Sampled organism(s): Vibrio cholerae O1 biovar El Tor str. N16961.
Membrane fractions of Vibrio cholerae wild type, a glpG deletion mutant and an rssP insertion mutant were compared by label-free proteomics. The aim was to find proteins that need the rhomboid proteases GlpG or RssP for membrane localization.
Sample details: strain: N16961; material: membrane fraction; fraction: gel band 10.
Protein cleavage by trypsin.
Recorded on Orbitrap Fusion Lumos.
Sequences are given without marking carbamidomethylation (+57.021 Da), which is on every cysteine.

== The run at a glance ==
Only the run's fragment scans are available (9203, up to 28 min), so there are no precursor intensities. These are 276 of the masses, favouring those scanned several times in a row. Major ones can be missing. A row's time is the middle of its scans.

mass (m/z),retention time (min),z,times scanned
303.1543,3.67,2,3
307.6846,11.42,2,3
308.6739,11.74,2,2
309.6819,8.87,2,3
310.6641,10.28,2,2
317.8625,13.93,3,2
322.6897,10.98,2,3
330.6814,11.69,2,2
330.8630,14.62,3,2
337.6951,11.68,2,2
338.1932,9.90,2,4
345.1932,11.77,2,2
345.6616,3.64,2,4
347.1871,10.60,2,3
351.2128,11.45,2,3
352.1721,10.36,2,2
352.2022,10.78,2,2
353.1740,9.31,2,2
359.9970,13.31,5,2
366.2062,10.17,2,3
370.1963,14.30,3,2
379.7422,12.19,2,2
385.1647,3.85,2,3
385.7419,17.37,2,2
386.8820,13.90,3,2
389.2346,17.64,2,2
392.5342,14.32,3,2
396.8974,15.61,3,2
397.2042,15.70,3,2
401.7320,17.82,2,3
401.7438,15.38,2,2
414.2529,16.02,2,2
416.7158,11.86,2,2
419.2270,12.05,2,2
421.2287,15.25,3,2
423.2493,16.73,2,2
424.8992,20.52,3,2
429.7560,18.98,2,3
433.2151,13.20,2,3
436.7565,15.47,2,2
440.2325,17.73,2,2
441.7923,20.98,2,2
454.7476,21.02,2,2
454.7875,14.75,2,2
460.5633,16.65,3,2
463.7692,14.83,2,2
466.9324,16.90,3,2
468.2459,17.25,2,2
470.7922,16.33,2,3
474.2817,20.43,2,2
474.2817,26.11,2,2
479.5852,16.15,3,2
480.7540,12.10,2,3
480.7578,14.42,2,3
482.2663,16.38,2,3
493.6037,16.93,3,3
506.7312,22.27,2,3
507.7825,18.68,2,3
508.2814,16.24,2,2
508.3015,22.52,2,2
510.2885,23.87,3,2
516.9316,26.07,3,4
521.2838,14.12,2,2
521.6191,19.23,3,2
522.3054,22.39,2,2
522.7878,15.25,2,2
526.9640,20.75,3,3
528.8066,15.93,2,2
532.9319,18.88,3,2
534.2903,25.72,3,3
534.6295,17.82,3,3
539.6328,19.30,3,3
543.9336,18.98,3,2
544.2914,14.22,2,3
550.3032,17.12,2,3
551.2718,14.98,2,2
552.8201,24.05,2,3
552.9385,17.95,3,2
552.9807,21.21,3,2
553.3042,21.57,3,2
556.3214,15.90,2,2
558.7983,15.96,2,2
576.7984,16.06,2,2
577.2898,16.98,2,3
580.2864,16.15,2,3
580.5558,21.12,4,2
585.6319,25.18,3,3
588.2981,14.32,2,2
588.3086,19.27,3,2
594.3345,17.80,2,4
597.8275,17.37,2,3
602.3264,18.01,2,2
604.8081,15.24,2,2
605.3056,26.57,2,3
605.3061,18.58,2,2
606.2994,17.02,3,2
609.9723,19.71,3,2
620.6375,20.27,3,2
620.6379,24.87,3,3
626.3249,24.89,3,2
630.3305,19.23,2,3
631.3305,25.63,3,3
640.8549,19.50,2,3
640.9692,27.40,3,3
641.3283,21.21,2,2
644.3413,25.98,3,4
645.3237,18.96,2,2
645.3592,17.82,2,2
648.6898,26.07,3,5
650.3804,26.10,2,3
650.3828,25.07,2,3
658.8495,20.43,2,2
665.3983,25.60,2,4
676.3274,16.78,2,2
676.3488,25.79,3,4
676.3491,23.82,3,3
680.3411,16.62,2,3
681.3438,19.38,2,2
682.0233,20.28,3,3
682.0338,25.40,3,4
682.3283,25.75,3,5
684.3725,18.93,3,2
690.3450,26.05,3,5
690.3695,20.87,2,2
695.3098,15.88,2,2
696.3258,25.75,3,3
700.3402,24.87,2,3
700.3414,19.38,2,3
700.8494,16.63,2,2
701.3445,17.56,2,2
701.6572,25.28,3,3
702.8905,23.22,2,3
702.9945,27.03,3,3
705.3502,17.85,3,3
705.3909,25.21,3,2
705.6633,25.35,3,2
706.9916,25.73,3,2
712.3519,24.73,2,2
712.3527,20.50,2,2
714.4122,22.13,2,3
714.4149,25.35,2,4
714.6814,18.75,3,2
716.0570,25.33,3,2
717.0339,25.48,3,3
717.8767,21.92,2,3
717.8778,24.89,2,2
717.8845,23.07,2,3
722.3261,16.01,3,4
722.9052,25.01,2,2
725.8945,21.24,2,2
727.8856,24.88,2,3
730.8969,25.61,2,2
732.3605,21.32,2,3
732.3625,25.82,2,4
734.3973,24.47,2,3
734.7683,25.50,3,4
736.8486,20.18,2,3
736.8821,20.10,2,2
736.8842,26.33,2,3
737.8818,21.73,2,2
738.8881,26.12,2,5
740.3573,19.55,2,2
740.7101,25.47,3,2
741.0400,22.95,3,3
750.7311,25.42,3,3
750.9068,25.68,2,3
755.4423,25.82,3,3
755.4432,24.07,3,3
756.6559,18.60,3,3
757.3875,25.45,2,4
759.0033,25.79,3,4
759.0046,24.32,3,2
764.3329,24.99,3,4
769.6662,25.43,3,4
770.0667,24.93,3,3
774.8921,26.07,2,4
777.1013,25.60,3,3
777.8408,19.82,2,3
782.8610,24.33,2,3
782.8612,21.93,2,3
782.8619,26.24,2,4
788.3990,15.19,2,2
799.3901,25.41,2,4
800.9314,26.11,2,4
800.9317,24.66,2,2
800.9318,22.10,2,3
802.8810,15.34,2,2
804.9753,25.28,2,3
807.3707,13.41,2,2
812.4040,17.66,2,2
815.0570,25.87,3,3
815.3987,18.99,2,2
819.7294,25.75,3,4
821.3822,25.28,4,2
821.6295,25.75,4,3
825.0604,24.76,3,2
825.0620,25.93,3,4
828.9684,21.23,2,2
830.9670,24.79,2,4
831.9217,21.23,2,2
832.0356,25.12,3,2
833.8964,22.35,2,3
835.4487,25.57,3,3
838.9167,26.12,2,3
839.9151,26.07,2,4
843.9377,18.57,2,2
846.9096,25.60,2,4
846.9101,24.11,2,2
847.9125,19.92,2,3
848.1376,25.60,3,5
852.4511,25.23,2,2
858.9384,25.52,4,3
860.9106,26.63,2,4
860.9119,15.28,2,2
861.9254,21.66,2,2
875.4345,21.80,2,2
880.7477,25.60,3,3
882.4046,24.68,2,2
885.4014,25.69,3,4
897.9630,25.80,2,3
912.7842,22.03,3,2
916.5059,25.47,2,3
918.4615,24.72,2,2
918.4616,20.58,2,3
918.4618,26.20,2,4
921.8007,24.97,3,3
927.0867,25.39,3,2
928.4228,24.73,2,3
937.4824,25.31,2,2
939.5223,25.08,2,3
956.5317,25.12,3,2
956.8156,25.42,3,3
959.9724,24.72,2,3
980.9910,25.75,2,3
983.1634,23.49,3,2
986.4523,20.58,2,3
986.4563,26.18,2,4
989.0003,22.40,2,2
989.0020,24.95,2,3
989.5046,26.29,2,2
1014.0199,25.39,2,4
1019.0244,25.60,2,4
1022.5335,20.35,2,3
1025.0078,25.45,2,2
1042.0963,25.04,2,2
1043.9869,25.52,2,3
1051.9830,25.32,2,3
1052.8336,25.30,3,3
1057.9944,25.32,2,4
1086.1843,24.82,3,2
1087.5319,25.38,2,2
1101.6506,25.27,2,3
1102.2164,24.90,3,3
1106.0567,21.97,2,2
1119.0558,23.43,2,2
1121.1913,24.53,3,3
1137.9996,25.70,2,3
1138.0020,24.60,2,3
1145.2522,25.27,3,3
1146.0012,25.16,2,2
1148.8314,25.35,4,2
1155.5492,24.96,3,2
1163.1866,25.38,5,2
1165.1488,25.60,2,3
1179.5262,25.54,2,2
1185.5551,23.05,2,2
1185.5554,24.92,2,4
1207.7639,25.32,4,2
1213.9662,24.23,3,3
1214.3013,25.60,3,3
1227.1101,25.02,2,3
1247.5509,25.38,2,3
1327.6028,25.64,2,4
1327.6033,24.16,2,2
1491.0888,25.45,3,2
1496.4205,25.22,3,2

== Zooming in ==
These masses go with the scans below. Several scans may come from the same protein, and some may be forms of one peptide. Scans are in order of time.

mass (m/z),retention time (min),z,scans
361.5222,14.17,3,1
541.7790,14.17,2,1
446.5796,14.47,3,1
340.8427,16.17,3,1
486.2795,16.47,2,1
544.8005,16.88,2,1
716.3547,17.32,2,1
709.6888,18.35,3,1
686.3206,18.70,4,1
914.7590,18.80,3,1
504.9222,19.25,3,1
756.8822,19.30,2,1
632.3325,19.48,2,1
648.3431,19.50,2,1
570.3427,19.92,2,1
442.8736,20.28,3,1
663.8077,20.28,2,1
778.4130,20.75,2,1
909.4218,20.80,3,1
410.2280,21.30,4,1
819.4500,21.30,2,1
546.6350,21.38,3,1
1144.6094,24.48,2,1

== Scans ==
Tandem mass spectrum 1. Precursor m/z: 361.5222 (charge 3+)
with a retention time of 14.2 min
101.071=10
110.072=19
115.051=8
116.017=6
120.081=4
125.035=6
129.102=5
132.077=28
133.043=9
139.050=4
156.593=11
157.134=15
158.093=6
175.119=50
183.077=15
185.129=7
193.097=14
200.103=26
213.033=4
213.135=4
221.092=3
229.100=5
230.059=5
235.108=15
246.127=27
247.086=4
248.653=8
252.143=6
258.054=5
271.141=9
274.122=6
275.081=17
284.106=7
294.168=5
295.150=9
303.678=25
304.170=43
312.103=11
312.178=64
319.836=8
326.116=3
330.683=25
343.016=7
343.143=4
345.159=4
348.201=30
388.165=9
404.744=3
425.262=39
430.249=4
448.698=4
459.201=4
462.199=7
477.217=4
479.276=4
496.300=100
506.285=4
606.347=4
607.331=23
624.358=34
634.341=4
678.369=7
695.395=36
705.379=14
Peptide matches:
1. NCLAQAIHR, high, 99%
Source protein: Asparagine--tRNA ligase (asnS, Q9KSF9)
Assigned peaks:
  496.300 y4
  312.178 y2
  175.119 y1
  304.170 y5-NH3++
  425.262 y3
  695.395 y6
  624.358 y5
  348.201 y6++
  246.127 internal CL-CO
  200.103 internal AQ
  607.331 y5-NH3
  110.072 imm H
  275.081 b2
  157.134 internal LA-CO
  156.593 y2++
  101.071 imm Q
  133.043 imm C(cam)
  295.150 y2-NH3
  271.141 internal AQA
  388.165 b3
  248.653 y4++
  185.129 internal LA
  678.369 y6-NH3
  158.093 y1-NH3
  274.122 internal CL
  294.168 y2-H2O
  258.054 b2-NH3
  459.201 b4
  479.276 y4-NH3
  247.086 a2
  345.159 internal CLA
  213.135 y3++
  404.744 y7++

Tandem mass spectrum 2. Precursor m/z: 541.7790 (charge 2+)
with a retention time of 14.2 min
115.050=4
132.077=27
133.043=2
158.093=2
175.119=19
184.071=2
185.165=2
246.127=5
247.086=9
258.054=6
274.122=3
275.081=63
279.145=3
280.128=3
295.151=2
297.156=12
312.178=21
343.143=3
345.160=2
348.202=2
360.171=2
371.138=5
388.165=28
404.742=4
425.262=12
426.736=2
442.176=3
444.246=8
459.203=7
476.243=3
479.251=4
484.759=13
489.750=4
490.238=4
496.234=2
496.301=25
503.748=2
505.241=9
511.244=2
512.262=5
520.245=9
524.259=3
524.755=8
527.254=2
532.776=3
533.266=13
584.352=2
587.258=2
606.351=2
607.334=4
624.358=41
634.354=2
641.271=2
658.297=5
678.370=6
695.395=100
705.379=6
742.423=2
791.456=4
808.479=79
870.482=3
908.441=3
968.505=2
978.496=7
The same neutral mass as scan 1, at another charge and at about the same time. Recurring here: scan 1's y1, y2, y3, y4, y5, y6, y6++ and y7++.
Peptide matches:
1. NCLAQAIHR, high, 99%
Source protein: Asparagine--tRNA ligase (asnS, Q9KSF9)
Assigned peaks:
  695.395 y6
  808.479 y7
  275.081 b2
  624.358 y5
  388.165 b3
  496.301 y4
  312.178 y2
  175.119 y1
  484.759 y8++
  533.266 prec-NH3++
  425.262 y3
  247.086 a2
  459.203 b4
  678.370 y6-NH3
  258.054 b2-NH3
  246.127 internal CL-CO
  658.297 b6
  371.138 b3-NH3
  607.334 y5-NH3
  791.456 y7-NH3
  404.742 y7++
  908.441 b8
  442.176 b4-NH3
  532.776 prec-H2O++
  476.243 y8-NH3++
  274.122 internal CL
  345.160 internal CLA
  133.043 imm C(cam)
  158.093 y1-NH3
  968.505 y8
  348.202 y6++
  295.151 y2-NH3
  641.271 b6-NH3
  587.258 b5
  360.171 a3

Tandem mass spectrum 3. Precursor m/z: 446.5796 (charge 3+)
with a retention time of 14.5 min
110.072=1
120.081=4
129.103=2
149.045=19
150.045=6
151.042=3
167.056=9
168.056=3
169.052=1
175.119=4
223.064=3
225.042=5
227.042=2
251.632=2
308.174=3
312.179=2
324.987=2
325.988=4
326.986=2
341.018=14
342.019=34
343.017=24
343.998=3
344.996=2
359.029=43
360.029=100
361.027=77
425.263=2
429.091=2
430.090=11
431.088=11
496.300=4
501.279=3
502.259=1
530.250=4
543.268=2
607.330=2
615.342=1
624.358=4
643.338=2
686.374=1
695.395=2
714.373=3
Against scan 1, this peptide measures about 255.17 Da heavier. Recurring here: scan 1's y1, y2, y3, y4, y5 and y6. Shifted by that mass: that scan's b2 to 530.250 (b4 here), b3 to 643.338 (b5 here), b4 to 714.373 (b6 here).
Peptide matches:
1. VRNCLAQAIHR, fairly high, 90%
Source protein: Asparagine--tRNA ligase (asnS, Q9KSF9)
Assigned peaks:
  530.250 b4
  496.300 y4
  120.081 b2-NH3++
  624.358 y5
  175.119 y1
  714.373 b6
  695.395 y6
  643.338 b5
  425.263 y3
  312.179 y2
  607.330 y5-NH3
  110.072 imm H
  502.259 a4
  686.374 a6
  615.342 a5

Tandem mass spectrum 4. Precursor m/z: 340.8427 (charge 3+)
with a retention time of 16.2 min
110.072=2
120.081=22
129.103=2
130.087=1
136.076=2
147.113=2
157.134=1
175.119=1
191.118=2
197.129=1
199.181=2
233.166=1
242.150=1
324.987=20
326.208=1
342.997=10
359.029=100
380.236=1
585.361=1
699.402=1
Peptide matches:
1. FLAEEHFK, low, 60%
Source protein: Asparagine--tRNA ligase (asnS, Q9KSF9), if the peptide is right
Assigned peaks:
  120.081 imm F
  110.072 imm H
  129.103 y1-H2O
  147.113 y1
  233.166 a2
  130.087 y1-NH3

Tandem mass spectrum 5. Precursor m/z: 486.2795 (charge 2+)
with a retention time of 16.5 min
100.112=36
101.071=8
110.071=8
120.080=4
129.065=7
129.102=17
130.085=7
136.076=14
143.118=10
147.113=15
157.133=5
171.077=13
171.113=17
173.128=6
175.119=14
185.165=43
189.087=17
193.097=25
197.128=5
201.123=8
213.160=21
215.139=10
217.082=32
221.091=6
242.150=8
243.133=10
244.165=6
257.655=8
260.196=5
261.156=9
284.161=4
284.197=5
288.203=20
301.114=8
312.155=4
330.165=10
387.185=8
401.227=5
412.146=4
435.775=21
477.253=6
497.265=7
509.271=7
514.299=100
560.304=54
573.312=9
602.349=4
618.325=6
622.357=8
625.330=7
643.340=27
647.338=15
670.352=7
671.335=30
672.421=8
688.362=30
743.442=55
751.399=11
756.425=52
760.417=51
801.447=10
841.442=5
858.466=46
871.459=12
Peptide matches:
1. LGLQGDQIK, high, 99%
Source protein: Succinate--CoA ligase [ADP-forming] subunit beta (sucC, Q9KQB5)
Assigned peaks:
  560.304 y5
  858.466 y8
  688.362 y6
  671.335 y6-NH3
  129.102 y1-H2O
  171.113 b2
  147.113 y1
  801.447 y7
  143.118 a2
  301.114 internal QGD
  101.071 imm Q
  670.352 y6-H2O
  130.085 y1-NH3
  284.197 b3
  401.227 y7++
  260.196 y2
  841.442 y8-NH3
Looks chimeric with: TDLEPEIR (2+, m/z 486.75): y1 175.119, b2 217.082, y2 288.203, b3 330.165, y4 514.299, y5 643.340, y6 756.425

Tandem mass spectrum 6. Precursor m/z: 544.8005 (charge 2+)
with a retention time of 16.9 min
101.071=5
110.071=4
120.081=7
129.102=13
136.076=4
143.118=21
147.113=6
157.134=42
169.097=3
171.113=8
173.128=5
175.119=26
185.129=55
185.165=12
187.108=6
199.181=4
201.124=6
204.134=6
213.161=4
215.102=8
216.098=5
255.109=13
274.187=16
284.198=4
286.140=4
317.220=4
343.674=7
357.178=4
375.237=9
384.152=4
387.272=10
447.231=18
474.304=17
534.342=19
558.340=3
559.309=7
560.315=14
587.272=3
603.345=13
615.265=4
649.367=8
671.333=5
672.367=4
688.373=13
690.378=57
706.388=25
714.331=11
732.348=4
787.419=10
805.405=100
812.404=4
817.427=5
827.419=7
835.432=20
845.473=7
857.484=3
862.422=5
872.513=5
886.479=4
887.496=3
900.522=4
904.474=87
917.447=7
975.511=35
Peptide matches:
1. LAVDSEVTVR, high, 99%
Source protein: Asparagine--tRNA ligase (asnS, Q9KSF9)
Assigned peaks:
  805.405 y7
  904.474 y8
  690.378 y6
  185.129 b2
  157.134 a2
  975.511 y9
  175.119 y1
  143.118 internal AV-CO
  474.304 y4
  274.187 y2
  603.345 y5
  375.237 y3
  171.113 internal AV
  215.102 internal VD
  201.124 internal VT
  187.108 internal VD-CO
  173.128 internal VT-CO
  284.198 b3
  286.140 internal AVD
  672.367 y6-H2O

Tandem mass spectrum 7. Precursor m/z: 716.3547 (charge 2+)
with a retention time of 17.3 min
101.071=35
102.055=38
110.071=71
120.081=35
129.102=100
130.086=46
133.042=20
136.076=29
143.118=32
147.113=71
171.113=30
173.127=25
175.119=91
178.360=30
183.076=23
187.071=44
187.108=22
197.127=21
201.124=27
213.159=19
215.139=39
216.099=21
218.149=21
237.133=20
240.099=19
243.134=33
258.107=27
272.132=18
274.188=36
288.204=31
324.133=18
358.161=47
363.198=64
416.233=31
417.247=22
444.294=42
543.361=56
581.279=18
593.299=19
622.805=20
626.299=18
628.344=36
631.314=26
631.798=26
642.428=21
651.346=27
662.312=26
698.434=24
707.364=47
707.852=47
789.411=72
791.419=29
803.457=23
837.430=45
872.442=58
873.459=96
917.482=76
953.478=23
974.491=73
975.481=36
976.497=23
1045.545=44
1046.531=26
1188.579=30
Peptide matches:
1. VATGEHWFGTQAK, fairly high, 85%
Source protein: SohB protein, peptidase U7 family (VC_1060, Q9KT45)
Assigned peaks:
  129.102 y1-H2O
  974.491 y8
  110.071 imm H
  147.113 y1
  130.086 y1-NH3
  837.430 y7
  102.055 imm E
  120.081 imm F
  101.071 imm Q
  143.118 a2
  171.113 b2
  651.346 y6
  201.124 y2-NH3
  218.149 y2

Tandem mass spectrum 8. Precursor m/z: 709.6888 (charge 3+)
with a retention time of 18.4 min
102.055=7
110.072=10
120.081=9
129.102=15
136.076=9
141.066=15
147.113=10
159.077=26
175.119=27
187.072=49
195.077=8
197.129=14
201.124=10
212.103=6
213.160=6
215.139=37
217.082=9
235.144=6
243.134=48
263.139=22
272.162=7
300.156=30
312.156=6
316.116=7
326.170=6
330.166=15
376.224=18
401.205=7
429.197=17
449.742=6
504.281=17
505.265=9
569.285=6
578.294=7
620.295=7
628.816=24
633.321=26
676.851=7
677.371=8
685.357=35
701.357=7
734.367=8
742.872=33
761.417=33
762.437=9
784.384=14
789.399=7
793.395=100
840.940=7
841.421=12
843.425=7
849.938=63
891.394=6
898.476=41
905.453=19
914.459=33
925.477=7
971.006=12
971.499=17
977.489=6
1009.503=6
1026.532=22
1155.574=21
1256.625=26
Peptide matches:
1. GELEITDLTEQHKETVER, high, 99%
Source protein: SohB protein, peptidase U7 family (VC_1060, Q9KT45)
Assigned peaks:
  793.395 y13++
  849.938 y14++
  187.072 b2
  243.134 internal EL
  898.476 y7
  215.139 internal IT
  685.357 y11++
  914.459 y15++
  761.417 y6
  742.872 y12++
  300.156 b3
  175.119 y1
  633.321 y5
  159.077 a2
  1256.625 y10
  628.816 y10++
  1026.532 y8
  1155.574 y9
  905.453 y15-H2O++
  971.499 y16++ isotope
  504.281 y4
  429.197 b4
  330.166 internal ITD
  197.129 internal IT-H2O
  784.384 y13-H2O++
  841.421 y14-NH3++
  971.006 y16++
  110.072 imm H
  201.124 internal TV
  217.082 internal TD
  578.294 y9++
  840.940 y14-H2O++
  102.055 imm E
  676.851 y11-NH3++
  272.162 a3
  401.205 a4
  312.156 internal ITD-H2O
  449.742 y7++
  1009.503 y8-NH3
  569.285 y9-H2O++

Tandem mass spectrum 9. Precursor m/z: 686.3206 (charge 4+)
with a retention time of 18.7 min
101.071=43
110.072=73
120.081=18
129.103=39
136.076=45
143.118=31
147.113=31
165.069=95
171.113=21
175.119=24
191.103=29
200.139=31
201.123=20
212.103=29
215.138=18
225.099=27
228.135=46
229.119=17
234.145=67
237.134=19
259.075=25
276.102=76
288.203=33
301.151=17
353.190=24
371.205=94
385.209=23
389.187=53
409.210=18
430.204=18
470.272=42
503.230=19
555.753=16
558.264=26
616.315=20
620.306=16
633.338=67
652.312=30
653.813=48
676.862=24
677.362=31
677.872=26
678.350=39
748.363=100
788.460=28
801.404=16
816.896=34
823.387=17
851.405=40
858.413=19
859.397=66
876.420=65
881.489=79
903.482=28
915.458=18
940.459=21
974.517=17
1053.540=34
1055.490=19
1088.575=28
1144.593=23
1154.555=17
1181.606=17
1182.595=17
Peptide matches:
1. M(ox)QINIQGHHIDLTDSM(ox)QDYVHSK, high, 99%
Source protein: Ribosome hibernation promoting factor (VC_2530, H9L4N9)
Assigned peaks:
  748.363 y6
  371.205 y3
  276.102 b2
  110.072 imm H
  633.338 y5
  234.145 y2
  859.397 y7-NH3
  876.420 y7
  389.187 b3
  228.135 internal IN
  136.076 imm Y
  101.071 imm Q
  470.272 y4
  851.405 b15-H2O++
  129.103 y1-H2O
  816.896 b14++
  147.113 y1
  200.139 internal IN-CO
  652.312 b11++
  212.103 b2-CH4SO
  225.099 internal HS
  259.075 b2-NH3
  353.190 y3-H2O
  616.315 b5
  201.123 internal ID-CO
  503.230 b4
  237.134 internal VH
  858.413 y7-H2O
  430.204 y7-NH3++
  215.138 internal LT
  229.119 internal ID
  801.404 b7
  555.753 y9++

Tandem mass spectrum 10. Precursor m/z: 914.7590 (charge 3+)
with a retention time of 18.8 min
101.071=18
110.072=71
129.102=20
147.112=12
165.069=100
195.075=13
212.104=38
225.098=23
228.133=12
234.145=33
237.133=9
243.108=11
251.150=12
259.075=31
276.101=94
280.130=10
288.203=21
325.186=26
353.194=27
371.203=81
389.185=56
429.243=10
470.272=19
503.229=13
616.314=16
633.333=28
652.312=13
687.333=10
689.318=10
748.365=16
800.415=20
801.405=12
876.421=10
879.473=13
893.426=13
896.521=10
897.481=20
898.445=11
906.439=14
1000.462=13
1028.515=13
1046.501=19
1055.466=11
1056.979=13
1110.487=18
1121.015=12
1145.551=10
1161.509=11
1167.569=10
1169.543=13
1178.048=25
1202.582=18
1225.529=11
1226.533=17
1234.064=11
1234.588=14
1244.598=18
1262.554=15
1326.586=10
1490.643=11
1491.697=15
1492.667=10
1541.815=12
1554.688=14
The same neutral mass as scan 9, at another charge and at about the same time. Recurring here: that scan's b11++, y1, y2, y3, y4, y5, y6 and y7.
Peptide matches:
1. M(ox)QINIQGHHIDLTDSM(ox)QDYVHSK, high, 99%
Source protein: Ribosome hibernation promoting factor (VC_2530, H9L4N9)
Assigned peaks:
  276.101 b2
  371.203 y3
  110.072 imm H
  389.185 b3
  212.104 b2-CH4SO
  234.145 y2
  259.075 b2-NH3
  633.333 y5
  353.194 y3-H2O
  325.186 b3-CH4SO
  225.098 internal HS
  129.102 y1-H2O
  470.272 y4
  101.071 imm Q
  1110.487 y9
  748.365 y6
  616.314 b5
  1554.688 y13
  652.312 b11++
  503.229 b4
  893.426 prec-CH4SO+++
  228.133 internal IN
  147.112 y1
  801.405 b7
  251.150 internal HI
  1055.466 b18++
  1225.529 y10
  876.421 y7
  1326.586 y11
  237.133 internal VH

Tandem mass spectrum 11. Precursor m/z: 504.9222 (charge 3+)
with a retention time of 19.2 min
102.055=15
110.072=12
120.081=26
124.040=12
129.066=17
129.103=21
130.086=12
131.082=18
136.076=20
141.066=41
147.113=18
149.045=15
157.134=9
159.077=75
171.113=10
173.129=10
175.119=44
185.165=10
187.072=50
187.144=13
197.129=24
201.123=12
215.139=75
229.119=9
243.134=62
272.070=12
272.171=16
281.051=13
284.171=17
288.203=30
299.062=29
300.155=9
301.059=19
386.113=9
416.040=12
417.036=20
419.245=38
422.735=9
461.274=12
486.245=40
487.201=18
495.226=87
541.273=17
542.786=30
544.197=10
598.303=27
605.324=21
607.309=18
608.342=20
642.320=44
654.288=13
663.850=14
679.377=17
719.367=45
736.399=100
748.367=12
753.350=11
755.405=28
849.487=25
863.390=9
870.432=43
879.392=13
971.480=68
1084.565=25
Relative to scan 8, the neutral mass is about 614.30 Da lighter. Shared peaks include scan 8's b2 and b3. Shifted by that mass, divided by the ion's charge: that scan's y6 to 147.113 (y1 here), y7 to 284.171 (y2 here), y9 to 541.273 (y4 here), y10 to 642.320 (y5 here), y13++ to 486.245 (y8++ here).
Peptide matches:
1. GELEITDLTEQHK, high, 99%
Source protein: SohB protein, peptidase U7 family (VC_1060, Q9KT45)
Assigned peaks:
  159.077 a2
  971.480 y8
  187.072 b2
  719.367 y12-H2O++
  642.320 y5
  870.432 y7
  486.245 y8++
  542.786 y9++
  755.405 y6
  598.303 y10-H2O++
  1084.565 y9
  129.103 y1-H2O
  147.113 y1
  607.309 y10++
  541.273 y4
  284.171 y2
  102.055 imm E
  663.850 y11++
  130.086 y1-NH3
  110.072 imm H
  300.155 b3

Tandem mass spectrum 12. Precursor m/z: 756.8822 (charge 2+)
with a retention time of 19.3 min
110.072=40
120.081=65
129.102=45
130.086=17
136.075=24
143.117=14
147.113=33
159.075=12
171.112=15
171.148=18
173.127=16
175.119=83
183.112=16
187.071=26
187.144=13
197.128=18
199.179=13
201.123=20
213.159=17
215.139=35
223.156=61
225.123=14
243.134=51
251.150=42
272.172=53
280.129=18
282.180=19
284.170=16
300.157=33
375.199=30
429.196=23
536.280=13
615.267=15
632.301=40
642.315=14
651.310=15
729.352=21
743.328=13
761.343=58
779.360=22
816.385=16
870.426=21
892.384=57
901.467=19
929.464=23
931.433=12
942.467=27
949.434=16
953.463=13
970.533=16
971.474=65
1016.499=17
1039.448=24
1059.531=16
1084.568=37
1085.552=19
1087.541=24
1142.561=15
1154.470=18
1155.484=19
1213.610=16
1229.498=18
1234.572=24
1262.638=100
The same neutral mass as scan 11, in a different charge state and at about the same time. The peaks in common include scan 11's b2, b3, y1, y2, y5, y7, y8 and y9.
Peptide matches:
1. GELEITDLTEQHK, high, 99%
Source protein: SohB protein, peptidase U7 family (VC_1060, Q9KT45)
Assigned peaks:
  971.474 y8
  129.102 y1-H2O
  110.072 imm H
  1084.568 y9
  147.113 y1
  300.157 b3
  187.071 b2
  429.196 b4
  870.426 y7
  130.086 y1-NH3
  284.170 y2
  1213.610 y10
  642.315 y5
  953.463 y8-H2O
  159.075 a2
Looks chimeric with: LGEVHDGASTM(ox)DFMEQEAER (3+, m/z 756.66): b2 171.112, y1 175.119, y3 375.199, b5 536.280, y5 632.301, b6 651.310, y6 761.343, y7 892.384, y8 1039.448, y9 1154.470

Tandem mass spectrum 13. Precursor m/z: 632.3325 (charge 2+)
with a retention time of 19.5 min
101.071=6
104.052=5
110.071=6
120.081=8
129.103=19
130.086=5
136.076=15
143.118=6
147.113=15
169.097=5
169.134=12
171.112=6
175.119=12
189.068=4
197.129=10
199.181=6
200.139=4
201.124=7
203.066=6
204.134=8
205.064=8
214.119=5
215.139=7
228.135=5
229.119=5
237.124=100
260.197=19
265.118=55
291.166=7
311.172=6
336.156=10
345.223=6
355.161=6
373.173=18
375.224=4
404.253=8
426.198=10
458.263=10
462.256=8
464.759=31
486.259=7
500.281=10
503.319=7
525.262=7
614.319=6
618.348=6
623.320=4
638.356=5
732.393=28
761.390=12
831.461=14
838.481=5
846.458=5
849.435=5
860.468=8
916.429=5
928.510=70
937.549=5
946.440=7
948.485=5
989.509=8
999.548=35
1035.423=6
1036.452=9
Peptide matches:
1. TYAPVNDVLSGK, high, 99%
Source protein: Asparagine--tRNA ligase (asnS, Q9KSF9)
Assigned peaks:
  237.124 a2
  928.510 y9
  265.118 b2
  999.548 y10
  464.759 y9++
  732.393 y7
  129.103 y1-H2O
  147.113 y1
  136.076 imm Y
  831.461 y8
  169.134 internal PV-CO
  336.156 b3
  500.281 y10++
  197.129 internal PV
  426.198 internal PVND
  204.134 y2
  404.253 y4
  503.319 y5
  201.124 internal LS
  291.166 y3
  311.172 internal PVN
  618.348 y6
  214.119 internal VN
  130.086 y1-NH3
  638.356 internal PVNDVL
  169.097 internal AP

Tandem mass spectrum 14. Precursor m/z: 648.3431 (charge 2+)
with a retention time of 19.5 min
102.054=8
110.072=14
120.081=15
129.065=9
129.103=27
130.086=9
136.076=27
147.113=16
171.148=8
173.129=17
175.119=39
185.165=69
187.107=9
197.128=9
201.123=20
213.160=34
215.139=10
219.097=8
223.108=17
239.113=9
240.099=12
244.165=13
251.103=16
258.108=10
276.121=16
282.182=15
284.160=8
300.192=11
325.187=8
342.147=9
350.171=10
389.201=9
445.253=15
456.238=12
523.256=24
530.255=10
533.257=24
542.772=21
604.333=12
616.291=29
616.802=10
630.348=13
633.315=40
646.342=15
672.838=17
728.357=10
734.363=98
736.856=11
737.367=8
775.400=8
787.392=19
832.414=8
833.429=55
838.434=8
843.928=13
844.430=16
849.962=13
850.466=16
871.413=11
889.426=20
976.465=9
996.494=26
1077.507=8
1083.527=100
Peptide matches:
1. LVSYVTGMGNVR, high, 99%
Source protein: Asparagine--tRNA ligase (asnS, Q9KSF9)
Assigned peaks:
  1083.527 y10
  734.363 y7
  185.165 a2
  833.429 y8
  633.315 y6
  175.119 y1
  213.160 b2
  616.291 y6-NH3
  136.076 imm Y
  996.494 y9
  533.257 y10-H2O++
  201.123 internal VT
  173.129 internal VT-CO
  223.108 internal SY-CO
  251.103 internal SY
  445.253 y4
  282.182 b3-H2O
  300.192 b3
  350.171 internal VSY
  187.107 internal VS

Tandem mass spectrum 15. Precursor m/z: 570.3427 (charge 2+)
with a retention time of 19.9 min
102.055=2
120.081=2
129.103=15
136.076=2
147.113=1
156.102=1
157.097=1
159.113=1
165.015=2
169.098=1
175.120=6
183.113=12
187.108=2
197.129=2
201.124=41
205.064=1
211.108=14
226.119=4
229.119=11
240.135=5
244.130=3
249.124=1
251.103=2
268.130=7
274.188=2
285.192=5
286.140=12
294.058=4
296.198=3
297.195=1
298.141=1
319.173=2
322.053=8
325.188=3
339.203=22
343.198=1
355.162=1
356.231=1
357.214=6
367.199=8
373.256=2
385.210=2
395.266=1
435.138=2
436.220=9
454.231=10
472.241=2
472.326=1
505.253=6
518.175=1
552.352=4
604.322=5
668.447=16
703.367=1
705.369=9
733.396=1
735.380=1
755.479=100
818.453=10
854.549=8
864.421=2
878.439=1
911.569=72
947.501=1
Peptide matches:
1. EVGVSVPVVVR, high, 99%
Source protein: Succinate--CoA ligase [ADP-forming] subunit beta (sucC, Q9KQB5)
Assigned peaks:
  755.479 y7
  911.569 y9
  201.124 a2
  668.447 y6
  129.103 internal VG-CO
  211.108 b2-H2O
  286.140 b3
  229.119 b2
  454.231 b5-H2O
  367.199 b4-H2O
  854.549 y8
  268.130 b3-H2O
  357.214 a4
  175.120 y1
  285.192 y5++
  552.352 y5-NH3
  226.119 internal GVS-H2O
  244.130 internal GVS
  296.198 internal VPV
  385.210 b4
  187.108 internal VS
  373.256 y3
  197.129 internal VP
  274.188 y2
  102.055 a1
  472.241 b5
  472.326 y4
  395.266 internal VPVV
  356.231 y3-NH3
  159.113 internal VS-CO
  157.097 internal VG
  169.098 internal VS-H2O
  343.198 internal VGVS

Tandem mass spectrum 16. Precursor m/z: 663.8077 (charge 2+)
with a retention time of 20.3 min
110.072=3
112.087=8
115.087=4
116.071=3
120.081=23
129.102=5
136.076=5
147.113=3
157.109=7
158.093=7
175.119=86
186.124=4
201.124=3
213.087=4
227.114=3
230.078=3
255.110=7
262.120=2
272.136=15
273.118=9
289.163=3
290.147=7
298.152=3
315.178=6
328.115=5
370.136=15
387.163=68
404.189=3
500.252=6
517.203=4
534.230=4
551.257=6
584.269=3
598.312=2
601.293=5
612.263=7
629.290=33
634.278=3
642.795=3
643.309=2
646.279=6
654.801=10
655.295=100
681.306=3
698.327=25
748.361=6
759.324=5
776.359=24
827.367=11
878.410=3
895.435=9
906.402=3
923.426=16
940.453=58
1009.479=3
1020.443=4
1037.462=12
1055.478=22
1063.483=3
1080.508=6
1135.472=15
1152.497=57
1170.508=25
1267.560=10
Peptide matches:
1. RDDLEFFNDR, high, 99%
Source protein: Asparagine--tRNA ligase (asnS, Q9KSF9)
Assigned peaks:
  655.295 prec-NH3++
  175.119 y1
  387.163 b3
  940.453 y7
  1152.497 b9
  629.290 b5
  1170.508 y9
  698.327 y5
  776.359 b6
  120.081 imm F
  1055.478 y8
  923.426 b7
  272.136 b2
  1135.472 b9-NH3
  370.136 b3-NH3
  1037.462 b8
  827.367 y6
  654.801 prec-H2O++
  895.435 a7
  273.118 y2-NH3
  112.087 imm R-NH3
  612.263 b5-NH3
  157.109 y1-H2O
  290.147 y2
  158.093 y1-NH3
  255.110 b2-NH3
  748.361 a6
  500.252 b4
  551.257 y4
  759.324 b6-NH3
  601.293 a5
  534.230 y4-NH3
  1020.443 b8-NH3
  404.189 y3
  230.078 internal ND
  906.402 b7-NH3
  1009.479 a8
  681.306 y5-NH3
  262.120 internal FN

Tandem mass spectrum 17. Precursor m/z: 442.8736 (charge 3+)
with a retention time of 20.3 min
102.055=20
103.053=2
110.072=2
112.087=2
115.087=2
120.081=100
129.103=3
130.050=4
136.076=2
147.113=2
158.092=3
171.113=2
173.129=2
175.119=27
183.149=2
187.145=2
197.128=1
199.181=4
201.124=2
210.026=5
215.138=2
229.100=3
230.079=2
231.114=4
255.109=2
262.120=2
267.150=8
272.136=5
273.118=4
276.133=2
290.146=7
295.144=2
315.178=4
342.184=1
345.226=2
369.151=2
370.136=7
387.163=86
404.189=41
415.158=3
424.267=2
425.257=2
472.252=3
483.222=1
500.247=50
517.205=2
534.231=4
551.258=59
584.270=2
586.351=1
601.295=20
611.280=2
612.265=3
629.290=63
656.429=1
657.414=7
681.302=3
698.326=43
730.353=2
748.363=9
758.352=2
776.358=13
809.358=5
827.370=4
The same neutral mass as scan 16, in a different charge state and at about the same time. Recurring here: that scan's b5, b6, y1, y2, y3, y4, y5 and y6.
Peptide matches:
1. RDDLEFFNDR, high, 99%
Source protein: Asparagine--tRNA ligase (asnS, Q9KSF9)
Assigned peaks:
  120.081 imm F
  387.163 b3
  629.290 b5
  551.258 y4
  500.247 b4
  698.326 y5
  404.189 y3
  175.119 y1
  601.295 a5
  102.055 imm E
  776.358 b6
  748.363 a6
  267.150 internal FF-CO
  370.136 b3-NH3
  290.146 y2
  809.358 y6-H2O
  272.136 b2
  534.231 y4-NH3
  273.118 y2-NH3
  827.370 y6
  472.252 a4
  158.092 y1-NH3
  612.265 b5-NH3
  681.302 y5-NH3
  276.133 y4++
  611.280 b5-H2O
  112.087 imm R-NH3
  295.144 internal FF
  369.151 b3-H2O
  262.120 internal FN
  758.352 b6-H2O
  230.079 internal ND
  255.109 b2-NH3
  483.222 b4-NH3

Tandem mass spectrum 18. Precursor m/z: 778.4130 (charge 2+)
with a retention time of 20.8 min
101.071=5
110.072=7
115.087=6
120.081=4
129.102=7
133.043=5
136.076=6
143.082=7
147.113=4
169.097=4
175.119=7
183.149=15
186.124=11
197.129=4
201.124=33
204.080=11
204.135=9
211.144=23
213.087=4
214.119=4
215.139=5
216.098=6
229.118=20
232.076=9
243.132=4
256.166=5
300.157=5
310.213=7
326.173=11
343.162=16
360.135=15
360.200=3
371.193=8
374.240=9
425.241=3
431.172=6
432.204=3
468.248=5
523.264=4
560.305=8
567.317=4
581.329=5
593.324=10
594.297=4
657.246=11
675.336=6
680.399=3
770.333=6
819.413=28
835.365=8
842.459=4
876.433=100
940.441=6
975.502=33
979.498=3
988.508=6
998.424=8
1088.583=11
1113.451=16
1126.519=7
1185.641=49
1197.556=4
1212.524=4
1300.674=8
Peptide matches:
1. AAIDPLVGPQAYQGR, high, 99%
Source protein: Succinate--CoA ligase [ADP-forming] subunit beta (sucC, Q9KQB5)
Assigned peaks:
  876.433 y8
  1185.641 y11
  975.502 y9
  819.413 y7
  211.144 internal PL
  183.149 internal PL-CO
  326.173 internal IDP
  1088.583 y10
  593.324 y11++
  1300.674 y12
  371.193 b4
  175.119 y1
  310.213 internal PLV
  143.082 b2
  136.076 imm Y
  115.087 a2
  101.071 imm Q
  468.248 b5
  581.329 b6
  256.166 b3
  300.157 internal AID
  594.297 y5
  523.264 y4
  213.087 internal DP
  360.200 y3
  425.241 internal DPLV
  680.399 b7
Looks chimeric with: DINVDYCDGEGLGK (2+, m/z 777.84): y1 147.113, y2 204.135, b2 229.118, b3 343.162, y4 374.240, y6 560.305, y7 675.336, y8 835.365, y9 998.424, y10 1113.451, y11 1212.524

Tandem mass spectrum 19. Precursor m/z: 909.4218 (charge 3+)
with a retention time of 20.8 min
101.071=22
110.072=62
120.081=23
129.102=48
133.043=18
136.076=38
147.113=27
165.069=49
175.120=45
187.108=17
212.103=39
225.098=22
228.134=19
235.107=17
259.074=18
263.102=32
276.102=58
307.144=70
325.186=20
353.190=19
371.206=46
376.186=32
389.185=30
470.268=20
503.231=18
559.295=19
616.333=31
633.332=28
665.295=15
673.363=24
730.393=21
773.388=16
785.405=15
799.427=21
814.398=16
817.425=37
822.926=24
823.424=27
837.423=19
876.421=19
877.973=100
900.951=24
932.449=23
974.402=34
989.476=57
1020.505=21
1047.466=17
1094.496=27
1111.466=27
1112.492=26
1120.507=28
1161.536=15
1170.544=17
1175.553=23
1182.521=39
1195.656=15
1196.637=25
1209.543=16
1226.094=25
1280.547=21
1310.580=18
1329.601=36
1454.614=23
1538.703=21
Against scan 9, this peptide measures about 16.01 Da lighter. The peaks in common include scan 9's b2, b3, b4, y1, y3, y4, y5 and y7.
Peptide matches:
1. M(ox)QINIQGHHIDLTDSMQDYVHSK, fairly high, 90%
Source protein: Ribosome hibernation promoting factor (VC_2530, H9L4N9)
Assigned peaks:
  110.072 imm H
  276.102 b2
  129.102 y1-H2O
  371.206 y3
  212.103 b2-CH4SO
  136.076 imm Y
  389.185 b3
  1120.507 b19-NH3++
  633.332 y5
  147.113 y1
  1094.496 y9
  1226.094 y21++
  101.071 imm Q
  1538.703 y13
  470.268 y4
  325.186 b3-CH4SO
  876.421 y7
  353.190 y3-H2O
  259.074 b2-NH3
  503.231 b4
  1310.580 y11
  1047.466 b18++
  1209.543 y10

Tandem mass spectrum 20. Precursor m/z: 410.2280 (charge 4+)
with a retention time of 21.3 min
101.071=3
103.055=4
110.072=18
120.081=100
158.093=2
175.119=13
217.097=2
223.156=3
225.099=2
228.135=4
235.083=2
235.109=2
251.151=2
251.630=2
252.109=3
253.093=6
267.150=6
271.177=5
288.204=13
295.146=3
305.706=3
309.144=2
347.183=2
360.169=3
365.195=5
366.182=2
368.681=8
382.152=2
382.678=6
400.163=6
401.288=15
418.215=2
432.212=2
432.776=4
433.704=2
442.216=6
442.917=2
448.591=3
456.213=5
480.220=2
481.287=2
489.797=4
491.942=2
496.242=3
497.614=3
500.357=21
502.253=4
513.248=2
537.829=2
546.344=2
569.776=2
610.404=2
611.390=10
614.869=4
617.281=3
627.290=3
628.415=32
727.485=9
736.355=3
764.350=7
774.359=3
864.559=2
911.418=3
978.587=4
Peptide matches:
1. FFDHINHVQVILR, high, 99%
Source protein: Ribosome hibernation promoting factor (VC_2530, H9L4N9)
Assigned peaks:
  120.081 imm F
  628.415 y5
  500.357 y4
  110.072 imm H
  401.288 y3
  288.204 y2
  175.119 y1
  611.390 y5-NH3
  727.485 y6
  253.093 internal DH
  267.150 a2
  400.163 internal FDH
  456.213 b7++
  365.195 internal HIN
  271.177 y2-NH3
  228.135 internal IN
  432.776 y7++
  978.587 y8
  489.797 y8++
  502.253 internal HINH
  614.869 y10++
  497.614 y12+++
  774.359 b6
  101.071 imm Q
  911.418 b7
  295.146 b2
  252.109 internal NH
  448.591 y11+++
  223.156 internal HI-CO
  546.344 y9++
  569.776 b9++
  537.829 y9-NH3++
  480.220 internal DHIN
  251.151 internal HI
  225.099 internal DH-CO
  158.093 y1-NH3
  481.287 y8-NH3++
  513.248 internal FDHI

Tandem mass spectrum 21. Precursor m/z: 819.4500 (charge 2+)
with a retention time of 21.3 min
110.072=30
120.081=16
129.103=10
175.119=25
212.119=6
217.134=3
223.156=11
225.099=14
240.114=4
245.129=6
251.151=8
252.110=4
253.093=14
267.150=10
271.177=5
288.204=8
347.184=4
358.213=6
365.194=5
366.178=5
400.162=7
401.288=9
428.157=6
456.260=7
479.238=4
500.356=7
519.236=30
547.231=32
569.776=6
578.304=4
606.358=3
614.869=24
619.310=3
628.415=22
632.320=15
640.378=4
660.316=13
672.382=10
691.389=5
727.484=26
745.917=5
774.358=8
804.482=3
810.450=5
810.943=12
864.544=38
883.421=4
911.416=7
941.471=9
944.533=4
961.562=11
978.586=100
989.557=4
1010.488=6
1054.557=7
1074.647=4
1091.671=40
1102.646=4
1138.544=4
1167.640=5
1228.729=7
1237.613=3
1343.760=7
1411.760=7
Same neutral mass as scan 20, in a different charge state and at about the same time. Recurring here: that scan's y1, y2, y3, y4, y5, y6, y8 and y10++.
Peptide matches:
1. FFDHINHVQVILR, high, 99%
Source protein: Ribosome hibernation promoting factor (VC_2530, H9L4N9)
Assigned peaks:
  978.586 y8
  1091.671 y9
  864.544 y7
  547.231 b4
  519.236 a4
  110.072 imm H
  727.484 y6
  175.119 y1
  614.869 y10++
  628.415 y5
  120.081 imm F
  632.320 a5
  253.093 internal DH
  225.099 internal DH-CO
  660.316 b5
  810.943 prec-NH3++
  961.562 y8-NH3
  223.156 internal HI-CO
  672.382 y11++
  267.150 a2
  401.288 y3
  774.358 b6
  251.151 internal HI
  288.204 y2
  1343.760 y11
  400.162 internal FDH
  500.356 y4
  911.416 b7
  1228.729 y10
  569.776 b9++
  1010.488 b8
  366.178 internal DHI
  810.450 prec-H2O++
  745.917 y12++
  365.194 internal HIN
  271.177 y2-NH3
  1074.647 y9-NH3
  883.421 a7
  1138.544 b9
  252.110 internal NH
  479.238 internal NHVQ
  619.310 b10++
  1237.613 b10
  606.358 y10-NH3++

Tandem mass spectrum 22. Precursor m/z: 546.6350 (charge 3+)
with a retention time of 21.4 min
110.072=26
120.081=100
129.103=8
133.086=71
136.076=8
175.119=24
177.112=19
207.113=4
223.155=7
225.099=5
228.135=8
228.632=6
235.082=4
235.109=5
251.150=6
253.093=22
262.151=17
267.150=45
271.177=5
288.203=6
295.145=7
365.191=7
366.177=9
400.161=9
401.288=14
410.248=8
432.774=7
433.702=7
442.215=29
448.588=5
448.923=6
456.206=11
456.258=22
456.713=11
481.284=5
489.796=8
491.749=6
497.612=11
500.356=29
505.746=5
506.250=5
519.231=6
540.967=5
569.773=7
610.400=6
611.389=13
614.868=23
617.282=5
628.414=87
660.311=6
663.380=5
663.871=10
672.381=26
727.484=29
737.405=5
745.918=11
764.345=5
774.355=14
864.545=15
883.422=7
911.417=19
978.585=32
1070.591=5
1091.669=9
The same neutral mass as scan 20, at another charge and at about the same time. Shared peaks include scan 20's y5, y6, y7++, y8, y8++, y10++, y11+++ and y12+++.
Peptide matches:
1. FFDHINHVQVILR, high, 99%
Source protein: Ribosome hibernation promoting factor (VC_2530, H9L4N9)
Assigned peaks:
  120.081 imm F
  628.414 y5
  267.150 a2
  978.585 y8
  500.356 y4
  727.484 y6
  672.381 y11++
  110.072 imm H
  175.119 y1
  614.868 y10++
  253.093 internal DH
  911.417 b7
  864.545 y7
  401.288 y3
  774.355 b6
  611.389 y5-NH3
  497.612 y12+++
  745.918 y12++
  663.871 y11-NH3++
  1091.669 y9
  366.177 internal DHI
  400.161 internal FDH
  489.796 y8++
  228.135 internal IN
  410.248 y10+++
  295.145 b2
  432.774 y7++
  365.191 internal HIN
  223.155 internal HI-CO
  883.422 a7
  569.773 b9++
  288.203 y2
  660.311 b5
  448.923 y11+++ isotope
  251.150 internal HI
  663.380 y11-H2O++
  225.099 internal DH-CO
  481.284 y8-NH3++
  737.405 y12-NH3++
  506.250 b8++ isotope
  448.588 y11+++
  505.746 b8++
  271.177 y2-NH3

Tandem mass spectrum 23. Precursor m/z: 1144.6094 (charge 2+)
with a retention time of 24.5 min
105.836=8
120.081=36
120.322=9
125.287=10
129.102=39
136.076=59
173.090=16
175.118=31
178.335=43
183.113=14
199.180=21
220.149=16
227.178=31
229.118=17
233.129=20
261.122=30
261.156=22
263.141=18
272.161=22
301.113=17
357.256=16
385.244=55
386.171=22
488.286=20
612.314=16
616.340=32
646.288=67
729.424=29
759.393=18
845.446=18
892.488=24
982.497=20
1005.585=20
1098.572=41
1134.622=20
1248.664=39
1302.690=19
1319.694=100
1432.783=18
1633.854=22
Peptide matches:
1. ILVEEASNIANELYLGAVVDR, high, 99%
Source protein: Succinate--CoA ligase [ADP-forming] subunit beta (sucC, Q9KQB5)
Assigned peaks:
  1319.694 y12
  136.076 imm Y
  1248.664 y11
  616.340 y6
  175.118 y1
  227.178 b2
  729.424 y7
  892.488 y8
  1633.854 y15
  199.180 a2
  1005.585 y9
  488.286 y4
  1134.622 y10
  1302.690 y12-NH3
  1432.783 y13
  229.118 internal VE

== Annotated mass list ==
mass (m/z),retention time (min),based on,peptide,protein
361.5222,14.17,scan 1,NCLAQAIHR,asnS
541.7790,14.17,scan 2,NCLAQAIHR,asnS
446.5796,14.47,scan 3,VRNCLAQAIHR,asnS
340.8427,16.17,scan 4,FLAEEHFK (uncertain),"asnS, if the peptide is right"
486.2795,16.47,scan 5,LGLQGDQIK,sucC
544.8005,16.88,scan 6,LAVDSEVTVR,asnS
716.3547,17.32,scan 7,VATGEHWFGTQAK,"SohB protein, peptidase U7 family (Q9KT45)"
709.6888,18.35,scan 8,GELEITDLTEQHKETVER,"SohB protein, peptidase U7 family (Q9KT45)"
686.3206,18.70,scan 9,M(ox)QINIQGHHIDLTDSM(ox)QDYVHSK,Ribosome hibernation promoting factor (H9L4N9)
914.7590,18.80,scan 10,M(ox)QINIQGHHIDLTDSM(ox)QDYVHSK,Ribosome hibernation promoting factor (H9L4N9)
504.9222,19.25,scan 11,GELEITDLTEQHK,"SohB protein, peptidase U7 family (Q9KT45)"
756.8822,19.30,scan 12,GELEITDLTEQHK,"SohB protein, peptidase U7 family (Q9KT45)"
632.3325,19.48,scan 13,TYAPVNDVLSGK,asnS
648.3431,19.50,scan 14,LVSYVTGMGNVR,asnS
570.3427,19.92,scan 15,EVGVSVPVVVR,sucC
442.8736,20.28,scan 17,RDDLEFFNDR,asnS
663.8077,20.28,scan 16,RDDLEFFNDR,asnS
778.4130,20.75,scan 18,AAIDPLVGPQAYQGR,sucC
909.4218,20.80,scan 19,M(ox)QINIQGHHIDLTDSMQDYVHSK,Ribosome hibernation promoting factor (H9L4N9)
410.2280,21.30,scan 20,FFDHINHVQVILR,Ribosome hibernation promoting factor (H9L4N9)
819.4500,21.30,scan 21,FFDHINHVQVILR,Ribosome hibernation promoting factor (H9L4N9)
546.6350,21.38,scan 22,FFDHINHVQVILR,Ribosome hibernation promoting factor (H9L4N9)
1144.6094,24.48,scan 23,ILVEEASNIANELYLGAVVDR,sucC

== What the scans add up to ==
- Scans 1, 2, 3, 6, 13, 14, 16 and 17: 6 peptides of Asparagine--tRNA ligase (asnS, Q9KSF9). These scans cover residues 2-23, 140-150, 282-291 and 441-452 of its 466 residues. Scan 4 may belong here too.
- Scans 5, 15, 18 and 23: 4 peptides of Succinate--CoA ligase [ADP-forming] subunit beta (sucC, Q9KQB5). These scans cover residues 96-116, 147-161, 167-175 and 338-348 of its 388 residues.
- Scans 7, 8, 11 and 12: 3 peptides of SohB protein, peptidase U7 family (VC_1060, Q9KT45). These scans cover residues 43-60 and 281-293 of its 356 residues.
- Scans 9, 10, 19, 20, 21 and 22: 2 peptides of Ribosome hibernation promoting factor (VC_2530, H9L4N9). These scans cover residues 1-23 and 30-42 of its 95 residues.